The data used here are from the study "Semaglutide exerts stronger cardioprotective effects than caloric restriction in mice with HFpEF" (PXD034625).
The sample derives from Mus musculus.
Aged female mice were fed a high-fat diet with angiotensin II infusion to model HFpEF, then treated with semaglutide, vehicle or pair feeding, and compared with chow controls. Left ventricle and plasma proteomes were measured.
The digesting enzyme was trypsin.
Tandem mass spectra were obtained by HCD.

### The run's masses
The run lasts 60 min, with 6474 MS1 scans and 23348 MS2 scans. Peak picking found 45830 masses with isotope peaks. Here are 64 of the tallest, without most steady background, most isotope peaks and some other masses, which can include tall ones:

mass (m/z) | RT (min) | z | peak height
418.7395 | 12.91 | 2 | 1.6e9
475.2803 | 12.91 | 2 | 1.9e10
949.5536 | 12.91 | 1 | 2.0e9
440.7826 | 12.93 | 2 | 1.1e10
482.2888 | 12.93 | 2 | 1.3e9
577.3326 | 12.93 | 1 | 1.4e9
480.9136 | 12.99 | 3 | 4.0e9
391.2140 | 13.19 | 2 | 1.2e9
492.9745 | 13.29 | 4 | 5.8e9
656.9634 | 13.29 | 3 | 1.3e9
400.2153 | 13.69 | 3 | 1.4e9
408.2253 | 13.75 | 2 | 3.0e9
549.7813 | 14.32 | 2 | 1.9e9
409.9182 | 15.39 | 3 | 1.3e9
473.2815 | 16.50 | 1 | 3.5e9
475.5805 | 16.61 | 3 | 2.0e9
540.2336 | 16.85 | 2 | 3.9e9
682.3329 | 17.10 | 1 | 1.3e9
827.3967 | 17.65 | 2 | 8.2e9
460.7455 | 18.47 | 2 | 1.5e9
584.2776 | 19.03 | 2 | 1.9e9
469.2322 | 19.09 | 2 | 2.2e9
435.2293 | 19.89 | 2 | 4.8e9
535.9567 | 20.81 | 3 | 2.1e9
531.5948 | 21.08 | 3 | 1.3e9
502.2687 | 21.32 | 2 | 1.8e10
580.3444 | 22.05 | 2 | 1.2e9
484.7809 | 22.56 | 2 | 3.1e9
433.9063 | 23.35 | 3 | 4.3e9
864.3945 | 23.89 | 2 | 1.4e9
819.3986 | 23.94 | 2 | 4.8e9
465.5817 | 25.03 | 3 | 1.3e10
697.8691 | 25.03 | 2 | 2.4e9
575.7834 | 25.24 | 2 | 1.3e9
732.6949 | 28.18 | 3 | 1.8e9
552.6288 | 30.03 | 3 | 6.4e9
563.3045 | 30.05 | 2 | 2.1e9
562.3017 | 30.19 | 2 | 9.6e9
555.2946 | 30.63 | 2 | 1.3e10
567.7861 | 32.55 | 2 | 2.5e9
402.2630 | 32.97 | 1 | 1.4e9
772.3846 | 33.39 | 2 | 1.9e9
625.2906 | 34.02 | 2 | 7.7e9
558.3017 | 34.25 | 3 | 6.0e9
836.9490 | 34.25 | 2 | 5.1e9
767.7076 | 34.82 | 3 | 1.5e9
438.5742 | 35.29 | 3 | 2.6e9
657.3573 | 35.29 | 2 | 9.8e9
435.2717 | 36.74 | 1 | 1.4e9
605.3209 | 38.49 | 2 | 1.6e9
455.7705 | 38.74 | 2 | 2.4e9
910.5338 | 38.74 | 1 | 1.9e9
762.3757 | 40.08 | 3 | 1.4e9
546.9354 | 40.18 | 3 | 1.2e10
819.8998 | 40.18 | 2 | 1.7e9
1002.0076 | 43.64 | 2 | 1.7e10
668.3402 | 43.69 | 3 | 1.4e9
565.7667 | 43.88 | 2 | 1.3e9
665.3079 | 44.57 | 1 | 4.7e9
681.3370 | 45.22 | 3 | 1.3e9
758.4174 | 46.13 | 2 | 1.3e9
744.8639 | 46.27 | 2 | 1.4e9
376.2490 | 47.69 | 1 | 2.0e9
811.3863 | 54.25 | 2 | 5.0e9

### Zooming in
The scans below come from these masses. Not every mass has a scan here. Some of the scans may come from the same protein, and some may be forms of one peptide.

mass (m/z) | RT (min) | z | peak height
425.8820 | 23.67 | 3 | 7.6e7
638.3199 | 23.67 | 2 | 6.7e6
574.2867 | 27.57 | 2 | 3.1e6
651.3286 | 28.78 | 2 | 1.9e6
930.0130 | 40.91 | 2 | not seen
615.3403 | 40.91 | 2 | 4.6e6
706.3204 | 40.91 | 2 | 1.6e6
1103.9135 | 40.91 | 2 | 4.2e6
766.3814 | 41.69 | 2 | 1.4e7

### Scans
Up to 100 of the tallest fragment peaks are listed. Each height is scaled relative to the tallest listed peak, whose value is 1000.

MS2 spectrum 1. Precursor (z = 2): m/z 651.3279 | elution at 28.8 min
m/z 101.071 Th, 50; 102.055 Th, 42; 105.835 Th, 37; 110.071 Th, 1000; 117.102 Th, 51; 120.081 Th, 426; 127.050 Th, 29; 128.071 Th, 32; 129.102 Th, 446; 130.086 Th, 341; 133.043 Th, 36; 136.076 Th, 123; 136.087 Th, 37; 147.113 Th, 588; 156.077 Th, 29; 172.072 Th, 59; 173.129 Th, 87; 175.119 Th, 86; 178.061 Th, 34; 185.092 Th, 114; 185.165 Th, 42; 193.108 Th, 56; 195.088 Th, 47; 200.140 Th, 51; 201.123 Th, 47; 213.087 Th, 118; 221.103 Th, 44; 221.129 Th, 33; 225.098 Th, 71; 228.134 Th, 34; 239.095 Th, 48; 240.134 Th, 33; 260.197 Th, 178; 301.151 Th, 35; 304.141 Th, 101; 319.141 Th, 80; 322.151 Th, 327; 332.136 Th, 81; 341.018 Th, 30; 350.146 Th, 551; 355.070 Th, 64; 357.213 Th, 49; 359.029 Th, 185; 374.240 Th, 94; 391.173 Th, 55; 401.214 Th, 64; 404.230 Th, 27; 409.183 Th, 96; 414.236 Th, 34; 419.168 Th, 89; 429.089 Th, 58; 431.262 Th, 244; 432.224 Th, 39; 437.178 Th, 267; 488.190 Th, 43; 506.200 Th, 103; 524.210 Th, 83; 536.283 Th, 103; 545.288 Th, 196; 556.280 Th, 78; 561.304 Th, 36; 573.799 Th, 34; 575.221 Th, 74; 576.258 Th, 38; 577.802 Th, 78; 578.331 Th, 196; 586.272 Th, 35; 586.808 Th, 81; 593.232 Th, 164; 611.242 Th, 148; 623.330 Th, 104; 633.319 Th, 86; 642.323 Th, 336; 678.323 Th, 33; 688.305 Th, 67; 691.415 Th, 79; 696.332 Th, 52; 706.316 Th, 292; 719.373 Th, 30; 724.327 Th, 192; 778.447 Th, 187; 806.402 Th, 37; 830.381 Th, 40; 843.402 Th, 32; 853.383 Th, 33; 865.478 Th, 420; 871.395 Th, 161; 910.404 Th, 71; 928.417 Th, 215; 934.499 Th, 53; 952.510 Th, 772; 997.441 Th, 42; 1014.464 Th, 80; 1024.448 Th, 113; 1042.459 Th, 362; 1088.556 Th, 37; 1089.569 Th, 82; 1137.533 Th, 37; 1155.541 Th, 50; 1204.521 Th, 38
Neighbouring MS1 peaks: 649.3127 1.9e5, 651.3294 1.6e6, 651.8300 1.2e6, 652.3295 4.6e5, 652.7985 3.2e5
Match: [Delta:H(2)C(2)]-EGHSSSLFGNIK [90%]
Source protein: Mannosyl-oligosaccharide 1,2-alpha-mannosidase IA (Man1a1, P45700)
Matched peaks: immonium E 102.055, immonium H 110.071, immonium F 120.081, a1 128.071, y1-H2O 129.102, y1-NH3 130.086, y1 147.113, internal GN 172.072, internal SL-CO 173.129, a2 185.092, internal GH 195.088, internal NI-CO 200.140, internal SL 201.123, b2 213.087, internal HS 225.098, internal NI 228.134, y2 260.197, internal FGN 319.141, a3 322.151, b3-H2O 332.136, b3 350.146, y3-NH3 357.213, y3 374.240, a4 409.183, y4-NH3 414.236, b4-H2O 419.168, y4 431.262, internal LFGN 432.224, b4 437.178, b5-H2O 506.200, b5 524.210, y10-H2O++ 536.283, y10++ 545.288, y5-NH3 561.304, y11++ 573.799, y5 578.331, b6-H2O 593.232, b6 611.242, parent-H2O++ 642.323, y6 691.415, a7 696.332, b7-H2O 706.316, b7 724.327, y7 778.447, a8 843.402, b8-H2O 853.383, y8 865.478, b8 871.395, b9-H2O 910.404, b9 928.417, y9-H2O 934.499, y9 952.510, a10 1014.464, b10-H2O 1024.448, b10 1042.459, y10 1089.569, b11-H2O 1137.533, b11 1155.541

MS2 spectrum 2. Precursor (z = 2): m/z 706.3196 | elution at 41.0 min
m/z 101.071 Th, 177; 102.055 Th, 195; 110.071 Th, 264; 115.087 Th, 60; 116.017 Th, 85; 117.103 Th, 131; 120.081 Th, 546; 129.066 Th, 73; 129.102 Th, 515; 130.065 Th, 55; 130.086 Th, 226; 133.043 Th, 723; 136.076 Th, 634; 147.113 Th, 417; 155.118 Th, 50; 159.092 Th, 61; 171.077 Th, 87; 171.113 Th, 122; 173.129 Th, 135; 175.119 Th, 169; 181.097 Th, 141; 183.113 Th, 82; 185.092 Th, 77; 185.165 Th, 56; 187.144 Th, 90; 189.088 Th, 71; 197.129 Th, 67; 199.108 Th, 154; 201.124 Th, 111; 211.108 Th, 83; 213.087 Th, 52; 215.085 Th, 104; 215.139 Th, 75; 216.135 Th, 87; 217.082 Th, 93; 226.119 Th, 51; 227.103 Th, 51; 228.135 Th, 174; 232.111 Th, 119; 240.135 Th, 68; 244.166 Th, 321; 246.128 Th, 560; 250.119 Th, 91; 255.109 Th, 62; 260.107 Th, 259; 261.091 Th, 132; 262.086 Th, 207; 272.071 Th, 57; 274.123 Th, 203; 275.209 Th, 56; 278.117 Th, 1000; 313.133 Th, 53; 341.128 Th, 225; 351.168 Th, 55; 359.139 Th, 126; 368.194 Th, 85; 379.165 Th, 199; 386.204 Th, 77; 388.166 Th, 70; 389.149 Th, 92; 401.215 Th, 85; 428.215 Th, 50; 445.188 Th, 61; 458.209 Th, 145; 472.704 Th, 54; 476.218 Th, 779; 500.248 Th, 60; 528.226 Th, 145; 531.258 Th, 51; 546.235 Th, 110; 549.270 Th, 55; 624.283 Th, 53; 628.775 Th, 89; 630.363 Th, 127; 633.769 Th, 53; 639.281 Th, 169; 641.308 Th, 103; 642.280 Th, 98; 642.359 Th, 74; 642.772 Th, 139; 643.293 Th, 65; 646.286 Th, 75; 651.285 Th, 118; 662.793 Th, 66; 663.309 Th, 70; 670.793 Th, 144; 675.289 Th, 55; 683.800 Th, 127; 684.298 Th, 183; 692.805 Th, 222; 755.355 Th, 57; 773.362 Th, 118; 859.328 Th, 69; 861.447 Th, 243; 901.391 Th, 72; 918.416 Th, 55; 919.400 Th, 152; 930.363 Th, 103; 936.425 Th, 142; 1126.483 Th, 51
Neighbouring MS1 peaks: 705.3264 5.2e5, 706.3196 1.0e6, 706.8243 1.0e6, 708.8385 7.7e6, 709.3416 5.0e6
Match: C[Carbamidomethyl]INGTINYPTC[Carbamidomethyl]V [99%]
Source protein: Complement factor H (Cfh, P06909)
Matched peaks: a1 133.043, immonium Y 136.076, a2 246.128, y2-H2O 260.107, b2 274.123, y2 278.117, internal PTC[Carbamidomethyl]-H2O 341.128, internal PTC[Carbamidomethyl] 359.139, y3 379.165, internal INGT 386.204, b3 388.166, b4 445.188, y4-H2O 458.209, y4 476.218, b5-H2O 528.226, b5 546.235, y5 639.281, b6-H2O 641.308, b7-H2O 755.355, b7 773.362, b8-H2O 918.416, b8-NH3 919.400, b8 936.425

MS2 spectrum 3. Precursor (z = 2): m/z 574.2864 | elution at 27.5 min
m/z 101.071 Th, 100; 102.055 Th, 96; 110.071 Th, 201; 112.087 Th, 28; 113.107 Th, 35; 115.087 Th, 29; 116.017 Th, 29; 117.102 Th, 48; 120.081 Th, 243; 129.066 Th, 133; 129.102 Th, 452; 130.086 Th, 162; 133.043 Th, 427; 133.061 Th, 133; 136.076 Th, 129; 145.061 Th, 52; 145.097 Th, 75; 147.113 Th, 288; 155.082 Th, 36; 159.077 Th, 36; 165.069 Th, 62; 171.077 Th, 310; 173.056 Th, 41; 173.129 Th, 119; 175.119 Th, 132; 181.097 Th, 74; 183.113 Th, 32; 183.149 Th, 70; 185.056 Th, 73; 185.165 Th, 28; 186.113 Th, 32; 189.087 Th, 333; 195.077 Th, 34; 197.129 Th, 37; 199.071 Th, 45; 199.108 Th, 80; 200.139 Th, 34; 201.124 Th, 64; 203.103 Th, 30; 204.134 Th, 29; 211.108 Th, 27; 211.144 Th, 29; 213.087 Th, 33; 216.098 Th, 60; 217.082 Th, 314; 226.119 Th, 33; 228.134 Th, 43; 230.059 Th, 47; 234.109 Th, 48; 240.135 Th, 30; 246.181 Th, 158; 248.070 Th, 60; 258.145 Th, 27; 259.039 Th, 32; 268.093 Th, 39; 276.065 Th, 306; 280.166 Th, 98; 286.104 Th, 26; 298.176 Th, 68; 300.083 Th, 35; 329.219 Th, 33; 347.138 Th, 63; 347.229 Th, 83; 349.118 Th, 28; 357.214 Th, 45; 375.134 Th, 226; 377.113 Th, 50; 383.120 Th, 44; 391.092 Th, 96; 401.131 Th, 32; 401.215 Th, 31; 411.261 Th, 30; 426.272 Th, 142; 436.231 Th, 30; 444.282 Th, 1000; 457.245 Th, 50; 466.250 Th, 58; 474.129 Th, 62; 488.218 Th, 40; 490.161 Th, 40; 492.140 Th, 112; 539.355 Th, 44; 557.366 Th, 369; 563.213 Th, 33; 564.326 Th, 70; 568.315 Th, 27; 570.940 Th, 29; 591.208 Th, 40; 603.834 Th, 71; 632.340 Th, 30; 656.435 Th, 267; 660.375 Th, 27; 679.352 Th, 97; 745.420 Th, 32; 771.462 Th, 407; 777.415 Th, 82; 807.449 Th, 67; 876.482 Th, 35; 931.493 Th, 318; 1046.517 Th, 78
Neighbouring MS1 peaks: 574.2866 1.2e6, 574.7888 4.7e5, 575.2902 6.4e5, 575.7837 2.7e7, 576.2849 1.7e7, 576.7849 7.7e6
Match: TDC[Carbamidomethyl]DVLPTVK [99%]
Source protein: Complement factor H (Cfh, P06909)
Matched peaks: y1-H2O 129.102, y1-NH3 130.086, immonium C(cam) 133.043, y1 147.113, internal TV-CO 173.129, internal PT-H2O 181.097, internal TV-H2O 183.113, internal LP-CO 183.149, a2 189.087, b2-H2O 199.071, internal PT 199.108, internal TV 201.124, internal LP 211.144, b2 217.082, y2 246.181, internal DC[Carbamidomethyl]-CO 248.070, internal DC[Carbamidomethyl] 276.065, internal PTV-H2O 280.166, internal PTV 298.176, y3-H2O 329.219, y3 347.229, a3 349.118, internal C[Carbamidomethyl]DV 375.134, b3 377.113, internal DC[Carbamidomethyl]D 391.092, internal VLPT 411.261, y4-H2O 426.272, y4 444.282, y8-H2O++ 457.245, y8++ 466.250, b4-H2O 474.129, internal C[Carbamidomethyl]DVL 488.218, internal DC[Carbamidomethyl]DV 490.161, b4 492.140, y5-H2O 539.355, y5 557.366, a5 563.213, b5 591.208, y6 656.435, y7 771.462, y8 931.493, y9 1046.517

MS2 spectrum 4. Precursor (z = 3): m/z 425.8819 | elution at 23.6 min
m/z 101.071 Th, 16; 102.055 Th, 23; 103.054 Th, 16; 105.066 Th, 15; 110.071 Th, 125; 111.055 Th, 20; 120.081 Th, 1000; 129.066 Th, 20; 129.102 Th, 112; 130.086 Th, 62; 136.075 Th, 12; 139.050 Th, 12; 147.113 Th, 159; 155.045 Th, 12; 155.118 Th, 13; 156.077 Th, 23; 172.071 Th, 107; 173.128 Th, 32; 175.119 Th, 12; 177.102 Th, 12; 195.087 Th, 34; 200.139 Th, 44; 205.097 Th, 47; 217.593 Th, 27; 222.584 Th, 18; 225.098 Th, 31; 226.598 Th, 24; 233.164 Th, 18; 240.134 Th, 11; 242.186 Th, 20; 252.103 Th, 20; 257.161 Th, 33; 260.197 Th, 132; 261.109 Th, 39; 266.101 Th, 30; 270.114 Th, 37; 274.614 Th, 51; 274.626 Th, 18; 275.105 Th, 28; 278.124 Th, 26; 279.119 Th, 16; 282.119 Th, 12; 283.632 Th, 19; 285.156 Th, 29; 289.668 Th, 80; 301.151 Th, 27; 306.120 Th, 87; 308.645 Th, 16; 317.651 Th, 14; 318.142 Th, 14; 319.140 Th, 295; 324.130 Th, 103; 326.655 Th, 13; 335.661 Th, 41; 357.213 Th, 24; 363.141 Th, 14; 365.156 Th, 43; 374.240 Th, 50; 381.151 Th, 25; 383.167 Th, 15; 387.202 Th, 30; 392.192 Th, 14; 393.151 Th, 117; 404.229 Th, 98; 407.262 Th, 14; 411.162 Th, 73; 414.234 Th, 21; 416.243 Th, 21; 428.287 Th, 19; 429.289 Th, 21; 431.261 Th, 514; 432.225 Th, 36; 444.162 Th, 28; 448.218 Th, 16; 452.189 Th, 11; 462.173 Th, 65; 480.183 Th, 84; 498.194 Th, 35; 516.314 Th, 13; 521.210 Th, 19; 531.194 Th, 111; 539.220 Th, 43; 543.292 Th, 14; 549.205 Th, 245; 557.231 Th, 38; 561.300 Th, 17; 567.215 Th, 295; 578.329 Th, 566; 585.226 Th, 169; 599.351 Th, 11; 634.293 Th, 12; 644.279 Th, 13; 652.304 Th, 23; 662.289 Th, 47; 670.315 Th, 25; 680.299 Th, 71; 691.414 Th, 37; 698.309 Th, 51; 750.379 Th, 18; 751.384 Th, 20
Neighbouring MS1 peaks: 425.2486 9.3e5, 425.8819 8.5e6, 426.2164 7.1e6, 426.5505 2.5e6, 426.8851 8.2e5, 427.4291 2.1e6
Compared with scan 1, this peptide measures about 26.02 Da lighter. The peaks in common include that scan's y1, y2, y3, y4, y5 and y6. Moved by the same mass: scan 1's b3 to 324.130, b4 to 411.162, b5 to 498.194, b6 to 585.226, b7 to 698.309.
Match: EGHSSSLFGNIK [99%]
Source protein: Mannosyl-oligosaccharide 1,2-alpha-mannosidase IA (Man1a1, P45700)
Matched peaks: a1 102.055, immonium H 110.071, immonium F 120.081, y1-H2O 129.102, y1-NH3 130.086, y1 147.113, internal GN 172.071, internal FG-CO 177.102, internal GH 195.087, internal FG 205.097, internal HS 225.098, y2-H2O 242.186, y2 260.197, internal GHS 282.119, internal GNI 285.156, y5++ 289.668, b3-H2O 306.120, internal FGN 319.140, b3 324.130, y3-NH3 357.213, y3 374.240, a4 383.167, b4-H2O 393.151, b4 411.162, y4-NH3 414.234, y4 431.261, internal LFGN 432.225, b5-H2O 480.183, b5 498.194, a6 557.231, y5-NH3 561.300, b6-H2O 567.215, y5 578.329, b6 585.226, a7 670.315, b7-H2O 680.299, y6 691.414, b7 698.309

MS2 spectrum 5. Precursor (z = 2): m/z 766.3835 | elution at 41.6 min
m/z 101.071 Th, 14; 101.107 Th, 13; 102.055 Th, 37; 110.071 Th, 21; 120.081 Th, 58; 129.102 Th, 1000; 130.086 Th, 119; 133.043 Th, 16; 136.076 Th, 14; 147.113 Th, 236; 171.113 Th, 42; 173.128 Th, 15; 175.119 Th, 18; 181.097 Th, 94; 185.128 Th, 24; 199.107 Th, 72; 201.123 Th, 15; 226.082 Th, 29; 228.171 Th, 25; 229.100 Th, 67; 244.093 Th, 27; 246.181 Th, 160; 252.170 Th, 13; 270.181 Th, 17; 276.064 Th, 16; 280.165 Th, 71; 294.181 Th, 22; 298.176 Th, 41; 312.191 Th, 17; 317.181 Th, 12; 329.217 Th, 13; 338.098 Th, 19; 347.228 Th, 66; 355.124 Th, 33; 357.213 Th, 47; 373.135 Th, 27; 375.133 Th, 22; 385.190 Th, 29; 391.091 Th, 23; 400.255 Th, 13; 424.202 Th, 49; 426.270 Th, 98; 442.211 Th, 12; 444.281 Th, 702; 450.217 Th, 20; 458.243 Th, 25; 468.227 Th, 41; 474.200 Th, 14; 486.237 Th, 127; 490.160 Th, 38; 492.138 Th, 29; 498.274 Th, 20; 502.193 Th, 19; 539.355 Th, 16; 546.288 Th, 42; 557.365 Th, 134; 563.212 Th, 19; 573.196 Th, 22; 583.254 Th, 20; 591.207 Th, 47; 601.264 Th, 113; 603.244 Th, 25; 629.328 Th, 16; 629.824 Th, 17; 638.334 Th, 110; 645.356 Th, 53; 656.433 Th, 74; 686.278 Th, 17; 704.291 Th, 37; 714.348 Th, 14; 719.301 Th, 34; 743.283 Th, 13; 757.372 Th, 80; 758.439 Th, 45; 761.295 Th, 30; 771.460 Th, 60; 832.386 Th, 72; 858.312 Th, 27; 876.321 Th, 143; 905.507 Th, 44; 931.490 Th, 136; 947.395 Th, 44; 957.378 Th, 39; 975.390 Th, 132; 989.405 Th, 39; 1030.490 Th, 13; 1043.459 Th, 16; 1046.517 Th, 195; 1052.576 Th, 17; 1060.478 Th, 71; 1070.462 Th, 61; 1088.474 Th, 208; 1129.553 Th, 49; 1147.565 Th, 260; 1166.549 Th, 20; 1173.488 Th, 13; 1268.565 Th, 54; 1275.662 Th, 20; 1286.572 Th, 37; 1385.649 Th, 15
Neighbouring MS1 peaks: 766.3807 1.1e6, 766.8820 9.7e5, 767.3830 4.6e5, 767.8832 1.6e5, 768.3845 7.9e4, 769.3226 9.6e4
Match: C[Pyro-carbamidomethyl]IKTDC[Carbamidomethyl]DVLPTVK [40%]
Source protein: Complement factor H (Cfh, P06909), if the peptide is right
Matched peaks: immonium K 101.107, y1-H2O 129.102, y1-NH3 130.086, immonium C(cam) 133.043, y1 147.113, internal PT-CO 171.113, internal TV-CO 173.128, internal PT-H2O 181.097, internal PT 199.107, internal TV 201.123, y2-H2O 228.171, a2 229.100, y2 246.181, internal DC[Carbamidomethyl] 276.064, internal PTV-H2O 280.165, internal LPT-H2O 294.181, internal PTV 298.176, internal LPT 312.191, y3-H2O 329.217, y3 347.228, internal C[Carbamidomethyl]DV 375.133, b3 385.190, internal DC[Carbamidomethyl]D 391.091, y4-H2O 426.270, y4 444.281, a4 458.243, b4-H2O 468.227, b4 486.237, internal DC[Carbamidomethyl]DV 490.160, internal TDC[Carbamidomethyl]D 492.138, y5-H2O 539.355, y5 557.365, b5-H2O 583.254, b5 601.264, y11-H2O++ 629.328, y11-NH3++ 629.824, y11++ 638.334, y6 656.433, b6-H2O 743.283, parent-H2O++ 757.372, b6 761.295, y7 771.460, b7-H2O 858.312, b7 876.321, y8 931.490, a8 947.395, b8-H2O 957.378, b8 975.390, y9 1046.517, a9 1060.478, b9-H2O 1070.462, b9 1088.474, y10-H2O 1129.553, y10 1147.565, b11-H2O 1268.565, y11 1275.662, b11 1286.572, b12 1385.649

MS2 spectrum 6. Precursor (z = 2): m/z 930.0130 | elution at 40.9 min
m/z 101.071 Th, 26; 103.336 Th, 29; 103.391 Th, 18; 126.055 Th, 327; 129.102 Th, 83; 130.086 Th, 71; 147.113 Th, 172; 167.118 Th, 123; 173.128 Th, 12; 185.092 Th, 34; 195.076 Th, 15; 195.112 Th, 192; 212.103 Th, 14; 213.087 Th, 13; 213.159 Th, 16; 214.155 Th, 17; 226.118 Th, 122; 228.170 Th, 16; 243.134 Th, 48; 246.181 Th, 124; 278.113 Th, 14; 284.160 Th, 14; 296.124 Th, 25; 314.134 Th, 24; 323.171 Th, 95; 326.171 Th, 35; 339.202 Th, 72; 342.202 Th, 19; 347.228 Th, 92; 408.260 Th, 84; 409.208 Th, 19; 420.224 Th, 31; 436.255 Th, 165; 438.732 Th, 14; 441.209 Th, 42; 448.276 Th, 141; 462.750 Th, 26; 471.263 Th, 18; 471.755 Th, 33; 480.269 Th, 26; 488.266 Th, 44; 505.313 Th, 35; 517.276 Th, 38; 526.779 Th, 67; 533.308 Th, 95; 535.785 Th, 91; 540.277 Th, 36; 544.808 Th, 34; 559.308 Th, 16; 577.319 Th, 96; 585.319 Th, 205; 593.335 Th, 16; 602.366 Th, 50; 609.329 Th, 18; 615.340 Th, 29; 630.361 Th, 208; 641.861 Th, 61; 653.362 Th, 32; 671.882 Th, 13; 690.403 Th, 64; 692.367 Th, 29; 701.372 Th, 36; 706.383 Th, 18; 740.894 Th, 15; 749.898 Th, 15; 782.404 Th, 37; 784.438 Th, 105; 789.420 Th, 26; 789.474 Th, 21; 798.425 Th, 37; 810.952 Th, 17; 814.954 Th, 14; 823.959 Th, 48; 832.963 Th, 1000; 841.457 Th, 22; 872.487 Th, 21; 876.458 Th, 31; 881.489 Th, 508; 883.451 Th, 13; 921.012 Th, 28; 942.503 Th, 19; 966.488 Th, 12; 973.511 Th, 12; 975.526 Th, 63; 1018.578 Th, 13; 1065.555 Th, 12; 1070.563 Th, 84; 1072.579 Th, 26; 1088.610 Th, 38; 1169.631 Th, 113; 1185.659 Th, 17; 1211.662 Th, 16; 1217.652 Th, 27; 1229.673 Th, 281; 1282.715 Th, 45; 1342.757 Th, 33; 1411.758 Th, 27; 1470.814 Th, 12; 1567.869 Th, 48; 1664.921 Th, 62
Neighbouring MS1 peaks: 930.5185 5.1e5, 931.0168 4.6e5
Match: PPPPQIPNTQVIETTVK [99%]
Source protein: Complement factor H (Cfh, P06909)
Matched peaks: immonium Q 101.071, y1-H2O 129.102, y1-NH3 130.086, y1 147.113, a2 167.118, b2 195.112, internal PN 212.103, internal VI 213.159, internal PQ 226.118, y2-H2O 228.170, internal IE 243.134, y2 246.181, internal PPQ 323.171, internal PQI 339.202, internal VIE 342.202, y3 347.228, internal PPPQ 420.224, internal PPQI 436.255, internal PNTQ 441.209, y4 448.276, b5 517.276, internal PPPQI 533.308, internal PNTQV 540.277, y5-H2O 559.308, y5 577.319, a6 602.366, y11++ 615.340, b6 630.361, internal PNTQVI 653.362, y12++ 671.882, y6 690.403, y14++ 784.438, y7 789.474, y15-H2O++ 823.959, y15++ 832.963, b8 841.457, y16-H2O++ 872.487, y16++ 881.489, parent-H2O++ 921.012, b9 942.503, y9 1018.578, b10 1070.563, b11 1169.631, y11-H2O 1211.662, y11 1229.673, b12 1282.715, y12 1342.757, b13 1411.758, y13 1470.814, y14 1567.869, y15 1664.921

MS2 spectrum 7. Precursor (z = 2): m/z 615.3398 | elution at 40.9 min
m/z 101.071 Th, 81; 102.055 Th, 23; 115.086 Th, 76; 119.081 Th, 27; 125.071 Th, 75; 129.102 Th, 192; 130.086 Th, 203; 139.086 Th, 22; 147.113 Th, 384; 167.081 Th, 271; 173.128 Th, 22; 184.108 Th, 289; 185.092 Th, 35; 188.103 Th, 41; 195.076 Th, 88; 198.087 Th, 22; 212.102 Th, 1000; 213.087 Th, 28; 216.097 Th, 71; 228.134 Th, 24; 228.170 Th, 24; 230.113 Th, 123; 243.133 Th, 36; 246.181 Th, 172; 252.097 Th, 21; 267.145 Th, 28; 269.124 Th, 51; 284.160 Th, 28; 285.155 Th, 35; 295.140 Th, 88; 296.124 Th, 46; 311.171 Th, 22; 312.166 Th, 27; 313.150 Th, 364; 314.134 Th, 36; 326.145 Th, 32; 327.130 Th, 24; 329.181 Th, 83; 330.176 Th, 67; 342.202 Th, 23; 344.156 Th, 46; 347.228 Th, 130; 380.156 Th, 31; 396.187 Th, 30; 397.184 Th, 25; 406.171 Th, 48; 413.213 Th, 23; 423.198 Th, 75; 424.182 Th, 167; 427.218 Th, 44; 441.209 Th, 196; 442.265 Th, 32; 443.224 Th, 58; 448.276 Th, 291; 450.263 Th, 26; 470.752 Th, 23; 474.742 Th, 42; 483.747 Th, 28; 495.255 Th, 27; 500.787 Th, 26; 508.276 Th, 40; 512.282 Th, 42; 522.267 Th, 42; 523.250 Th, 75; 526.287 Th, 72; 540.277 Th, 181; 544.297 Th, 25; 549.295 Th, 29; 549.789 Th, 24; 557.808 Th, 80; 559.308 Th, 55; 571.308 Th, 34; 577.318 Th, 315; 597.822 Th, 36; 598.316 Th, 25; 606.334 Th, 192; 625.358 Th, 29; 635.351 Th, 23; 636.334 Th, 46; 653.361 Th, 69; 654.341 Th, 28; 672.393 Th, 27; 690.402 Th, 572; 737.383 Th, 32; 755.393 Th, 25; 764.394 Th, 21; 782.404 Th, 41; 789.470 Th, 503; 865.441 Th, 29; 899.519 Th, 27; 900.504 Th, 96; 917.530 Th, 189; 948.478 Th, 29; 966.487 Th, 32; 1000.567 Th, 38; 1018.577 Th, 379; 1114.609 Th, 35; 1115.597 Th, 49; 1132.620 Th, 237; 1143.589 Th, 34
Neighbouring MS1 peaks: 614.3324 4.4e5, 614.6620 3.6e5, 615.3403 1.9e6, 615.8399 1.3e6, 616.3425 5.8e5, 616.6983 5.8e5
Relative to scan 6, this peptide measures about 629.35 Da lighter. The peaks in common include that scan's y1, y2, y3, y4, y5, y6, y7 and y9. Shifted by that mass: that scan's b9 to 313.150 (b3 here), b10 to 441.209 (b4 here), b11 to 540.277 (b5 here), b12 to 653.361 (b6 here), b13 to 782.404 (b7 here).
Match: PNTQVIETTVK [99%]
Source protein: Complement factor H (Cfh, P06909)
Matched peaks: immonium Q 101.071, immonium E 102.055, y1-H2O 129.102, y1-NH3 130.086, y1 147.113, a2 184.108, internal NT-CO 188.103, b2-NH3 195.076, internal NT-H2O 198.087, b2 212.102, internal NT 216.097, internal QV 228.134, y2-H2O 228.170, internal TQ 230.113, internal IE 243.133, y2 246.181, a3 285.155, b3-H2O 295.140, b3-NH3 296.124, internal TQV-H2O 311.171, b3 313.150, internal NTQ-H2O 326.145, internal TQV 329.181, internal VIE 342.202, internal NTQ 344.156, y3 347.228, a4 413.213, b4-H2O 423.198, b4-NH3 424.182, b4 441.209, internal TQVI 442.265, internal NTQV 443.224, y4 448.276, y8-H2O++ 450.263, y9-H2O++ 500.787, a5 512.282, b5-H2O 522.267, b5-NH3 523.250, b5 540.277, y10-H2O++ 557.808, y5-H2O 559.308, y5 577.318, parent-H2O++ 606.334, b6-H2O 635.351, b6-NH3 636.334, b6 653.361, y6-H2O 672.393, y6 690.402, b7-H2O 764.394, b7 782.404, y7 789.470, b8-H2O 865.441, y8-H2O 899.519, y8-NH3 900.504, y8 917.530, b9-H2O 966.487, y9-H2O 1000.567, y9 1018.577, y10-H2O 1114.609, y10-NH3 1115.597, y10 1132.620

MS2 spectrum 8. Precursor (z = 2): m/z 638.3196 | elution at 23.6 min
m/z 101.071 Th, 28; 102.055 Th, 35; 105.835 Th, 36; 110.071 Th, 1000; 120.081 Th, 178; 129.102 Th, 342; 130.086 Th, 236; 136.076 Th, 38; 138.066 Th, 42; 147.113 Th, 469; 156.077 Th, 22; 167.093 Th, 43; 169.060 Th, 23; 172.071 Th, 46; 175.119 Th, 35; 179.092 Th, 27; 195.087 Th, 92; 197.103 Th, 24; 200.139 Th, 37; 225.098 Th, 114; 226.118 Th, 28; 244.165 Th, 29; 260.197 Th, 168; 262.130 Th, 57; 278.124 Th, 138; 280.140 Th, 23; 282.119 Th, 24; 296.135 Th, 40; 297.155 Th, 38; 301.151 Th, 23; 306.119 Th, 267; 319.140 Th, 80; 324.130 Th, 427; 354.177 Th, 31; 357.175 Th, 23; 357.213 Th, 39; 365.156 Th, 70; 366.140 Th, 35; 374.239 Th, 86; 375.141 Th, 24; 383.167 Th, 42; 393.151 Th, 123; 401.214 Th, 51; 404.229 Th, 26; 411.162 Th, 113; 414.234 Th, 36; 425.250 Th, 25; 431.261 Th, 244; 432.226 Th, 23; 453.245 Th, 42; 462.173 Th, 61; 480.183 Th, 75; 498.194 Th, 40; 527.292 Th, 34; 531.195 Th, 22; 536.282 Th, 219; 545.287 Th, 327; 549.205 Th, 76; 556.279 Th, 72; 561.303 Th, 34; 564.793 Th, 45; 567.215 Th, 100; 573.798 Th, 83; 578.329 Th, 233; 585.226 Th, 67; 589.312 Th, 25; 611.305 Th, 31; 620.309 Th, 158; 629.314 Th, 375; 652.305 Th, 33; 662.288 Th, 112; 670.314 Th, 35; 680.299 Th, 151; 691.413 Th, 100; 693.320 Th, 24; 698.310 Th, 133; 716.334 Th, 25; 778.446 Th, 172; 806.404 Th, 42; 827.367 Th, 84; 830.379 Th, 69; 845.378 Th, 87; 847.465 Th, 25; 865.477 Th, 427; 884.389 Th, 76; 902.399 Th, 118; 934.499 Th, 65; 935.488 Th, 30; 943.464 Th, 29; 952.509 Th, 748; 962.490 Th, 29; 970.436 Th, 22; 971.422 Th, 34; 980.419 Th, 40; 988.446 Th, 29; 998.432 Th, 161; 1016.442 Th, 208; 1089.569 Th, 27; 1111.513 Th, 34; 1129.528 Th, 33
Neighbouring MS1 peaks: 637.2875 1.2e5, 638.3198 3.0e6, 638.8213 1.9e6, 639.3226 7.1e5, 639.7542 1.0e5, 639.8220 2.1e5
The same neutral mass as scan 4, in a different charge state and at about the same time. Shared peaks include scan 4's b6, b7, y1, y2, y3, y4, y5 and y6.
Match: EGHSSSLFGNIK [99%]
Source protein: Mannosyl-oligosaccharide 1,2-alpha-mannosidase IA (Man1a1, P45700)
Matched peaks: a1 102.055, immonium H 110.071, immonium F 120.081, y1-H2O 129.102, y1-NH3 130.086, y1 147.113, internal GH-CO 167.093, b2-H2O 169.060, internal GN 172.071, internal GH 195.087, internal HS-CO 197.103, internal HS 225.098, y2 260.197, internal GHS 282.119, a3 296.135, b3-H2O 306.119, internal FGN 319.140, b3 324.130, y3-NH3 357.213, y3 374.239, a4 383.167, b4-H2O 393.151, b4 411.162, y4-NH3 414.234, y4 431.261, internal LFGN 432.226, b5-H2O 480.183, b5 498.194, y10-H2O++ 536.282, y10++ 545.287, y5-NH3 561.303, y11-H2O++ 564.793, b6-H2O 567.215, y11++ 573.798, y5 578.329, b6 585.226, parent-H2O++ 629.314, a7 670.314, b7-H2O 680.299, y6 691.413, b7 698.310, y7 778.446, b8-H2O 827.367, b8 845.378, y8-H2O 847.465, y8 865.477, b9-H2O 884.389, b9 902.399, y9-H2O 934.499, y9-NH3 935.488, y9 952.509, a10 988.446, b10-H2O 998.432, b10 1016.442, y10 1089.569, b11-H2O 1111.513, b11 1129.528

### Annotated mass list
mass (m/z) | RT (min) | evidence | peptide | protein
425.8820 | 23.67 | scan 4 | EGHSSSLFGNIK | Man1a1
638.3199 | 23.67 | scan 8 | EGHSSSLFGNIK | Man1a1
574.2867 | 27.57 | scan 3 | TDC[Carbamidomethyl]DVLPTVK | Cfh
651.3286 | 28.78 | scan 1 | [Delta:H(2)C(2)]-EGHSSSLFGNIK | Man1a1
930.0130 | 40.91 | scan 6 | PPPPQIPNTQVIETTVK | Cfh
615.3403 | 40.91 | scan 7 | PNTQVIETTVK | Cfh
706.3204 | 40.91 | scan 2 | C[Carbamidomethyl]INGTINYPTC[Carbamidomethyl]V | Cfh
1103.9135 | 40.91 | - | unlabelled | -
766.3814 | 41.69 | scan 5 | C[Pyro-carbamidomethyl]IKTDC[Carbamidomethyl]DVLPTVK (only a guess) | Cfh, if the peptide is right

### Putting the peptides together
- Scans 2, 3, 6 and 7: 4 peptides of Complement factor H (Cfh, P06909). These scans cover residues 809-825, 992-1001 and 1223-1234 of its 1234 residues. Scan 5 may belong here too.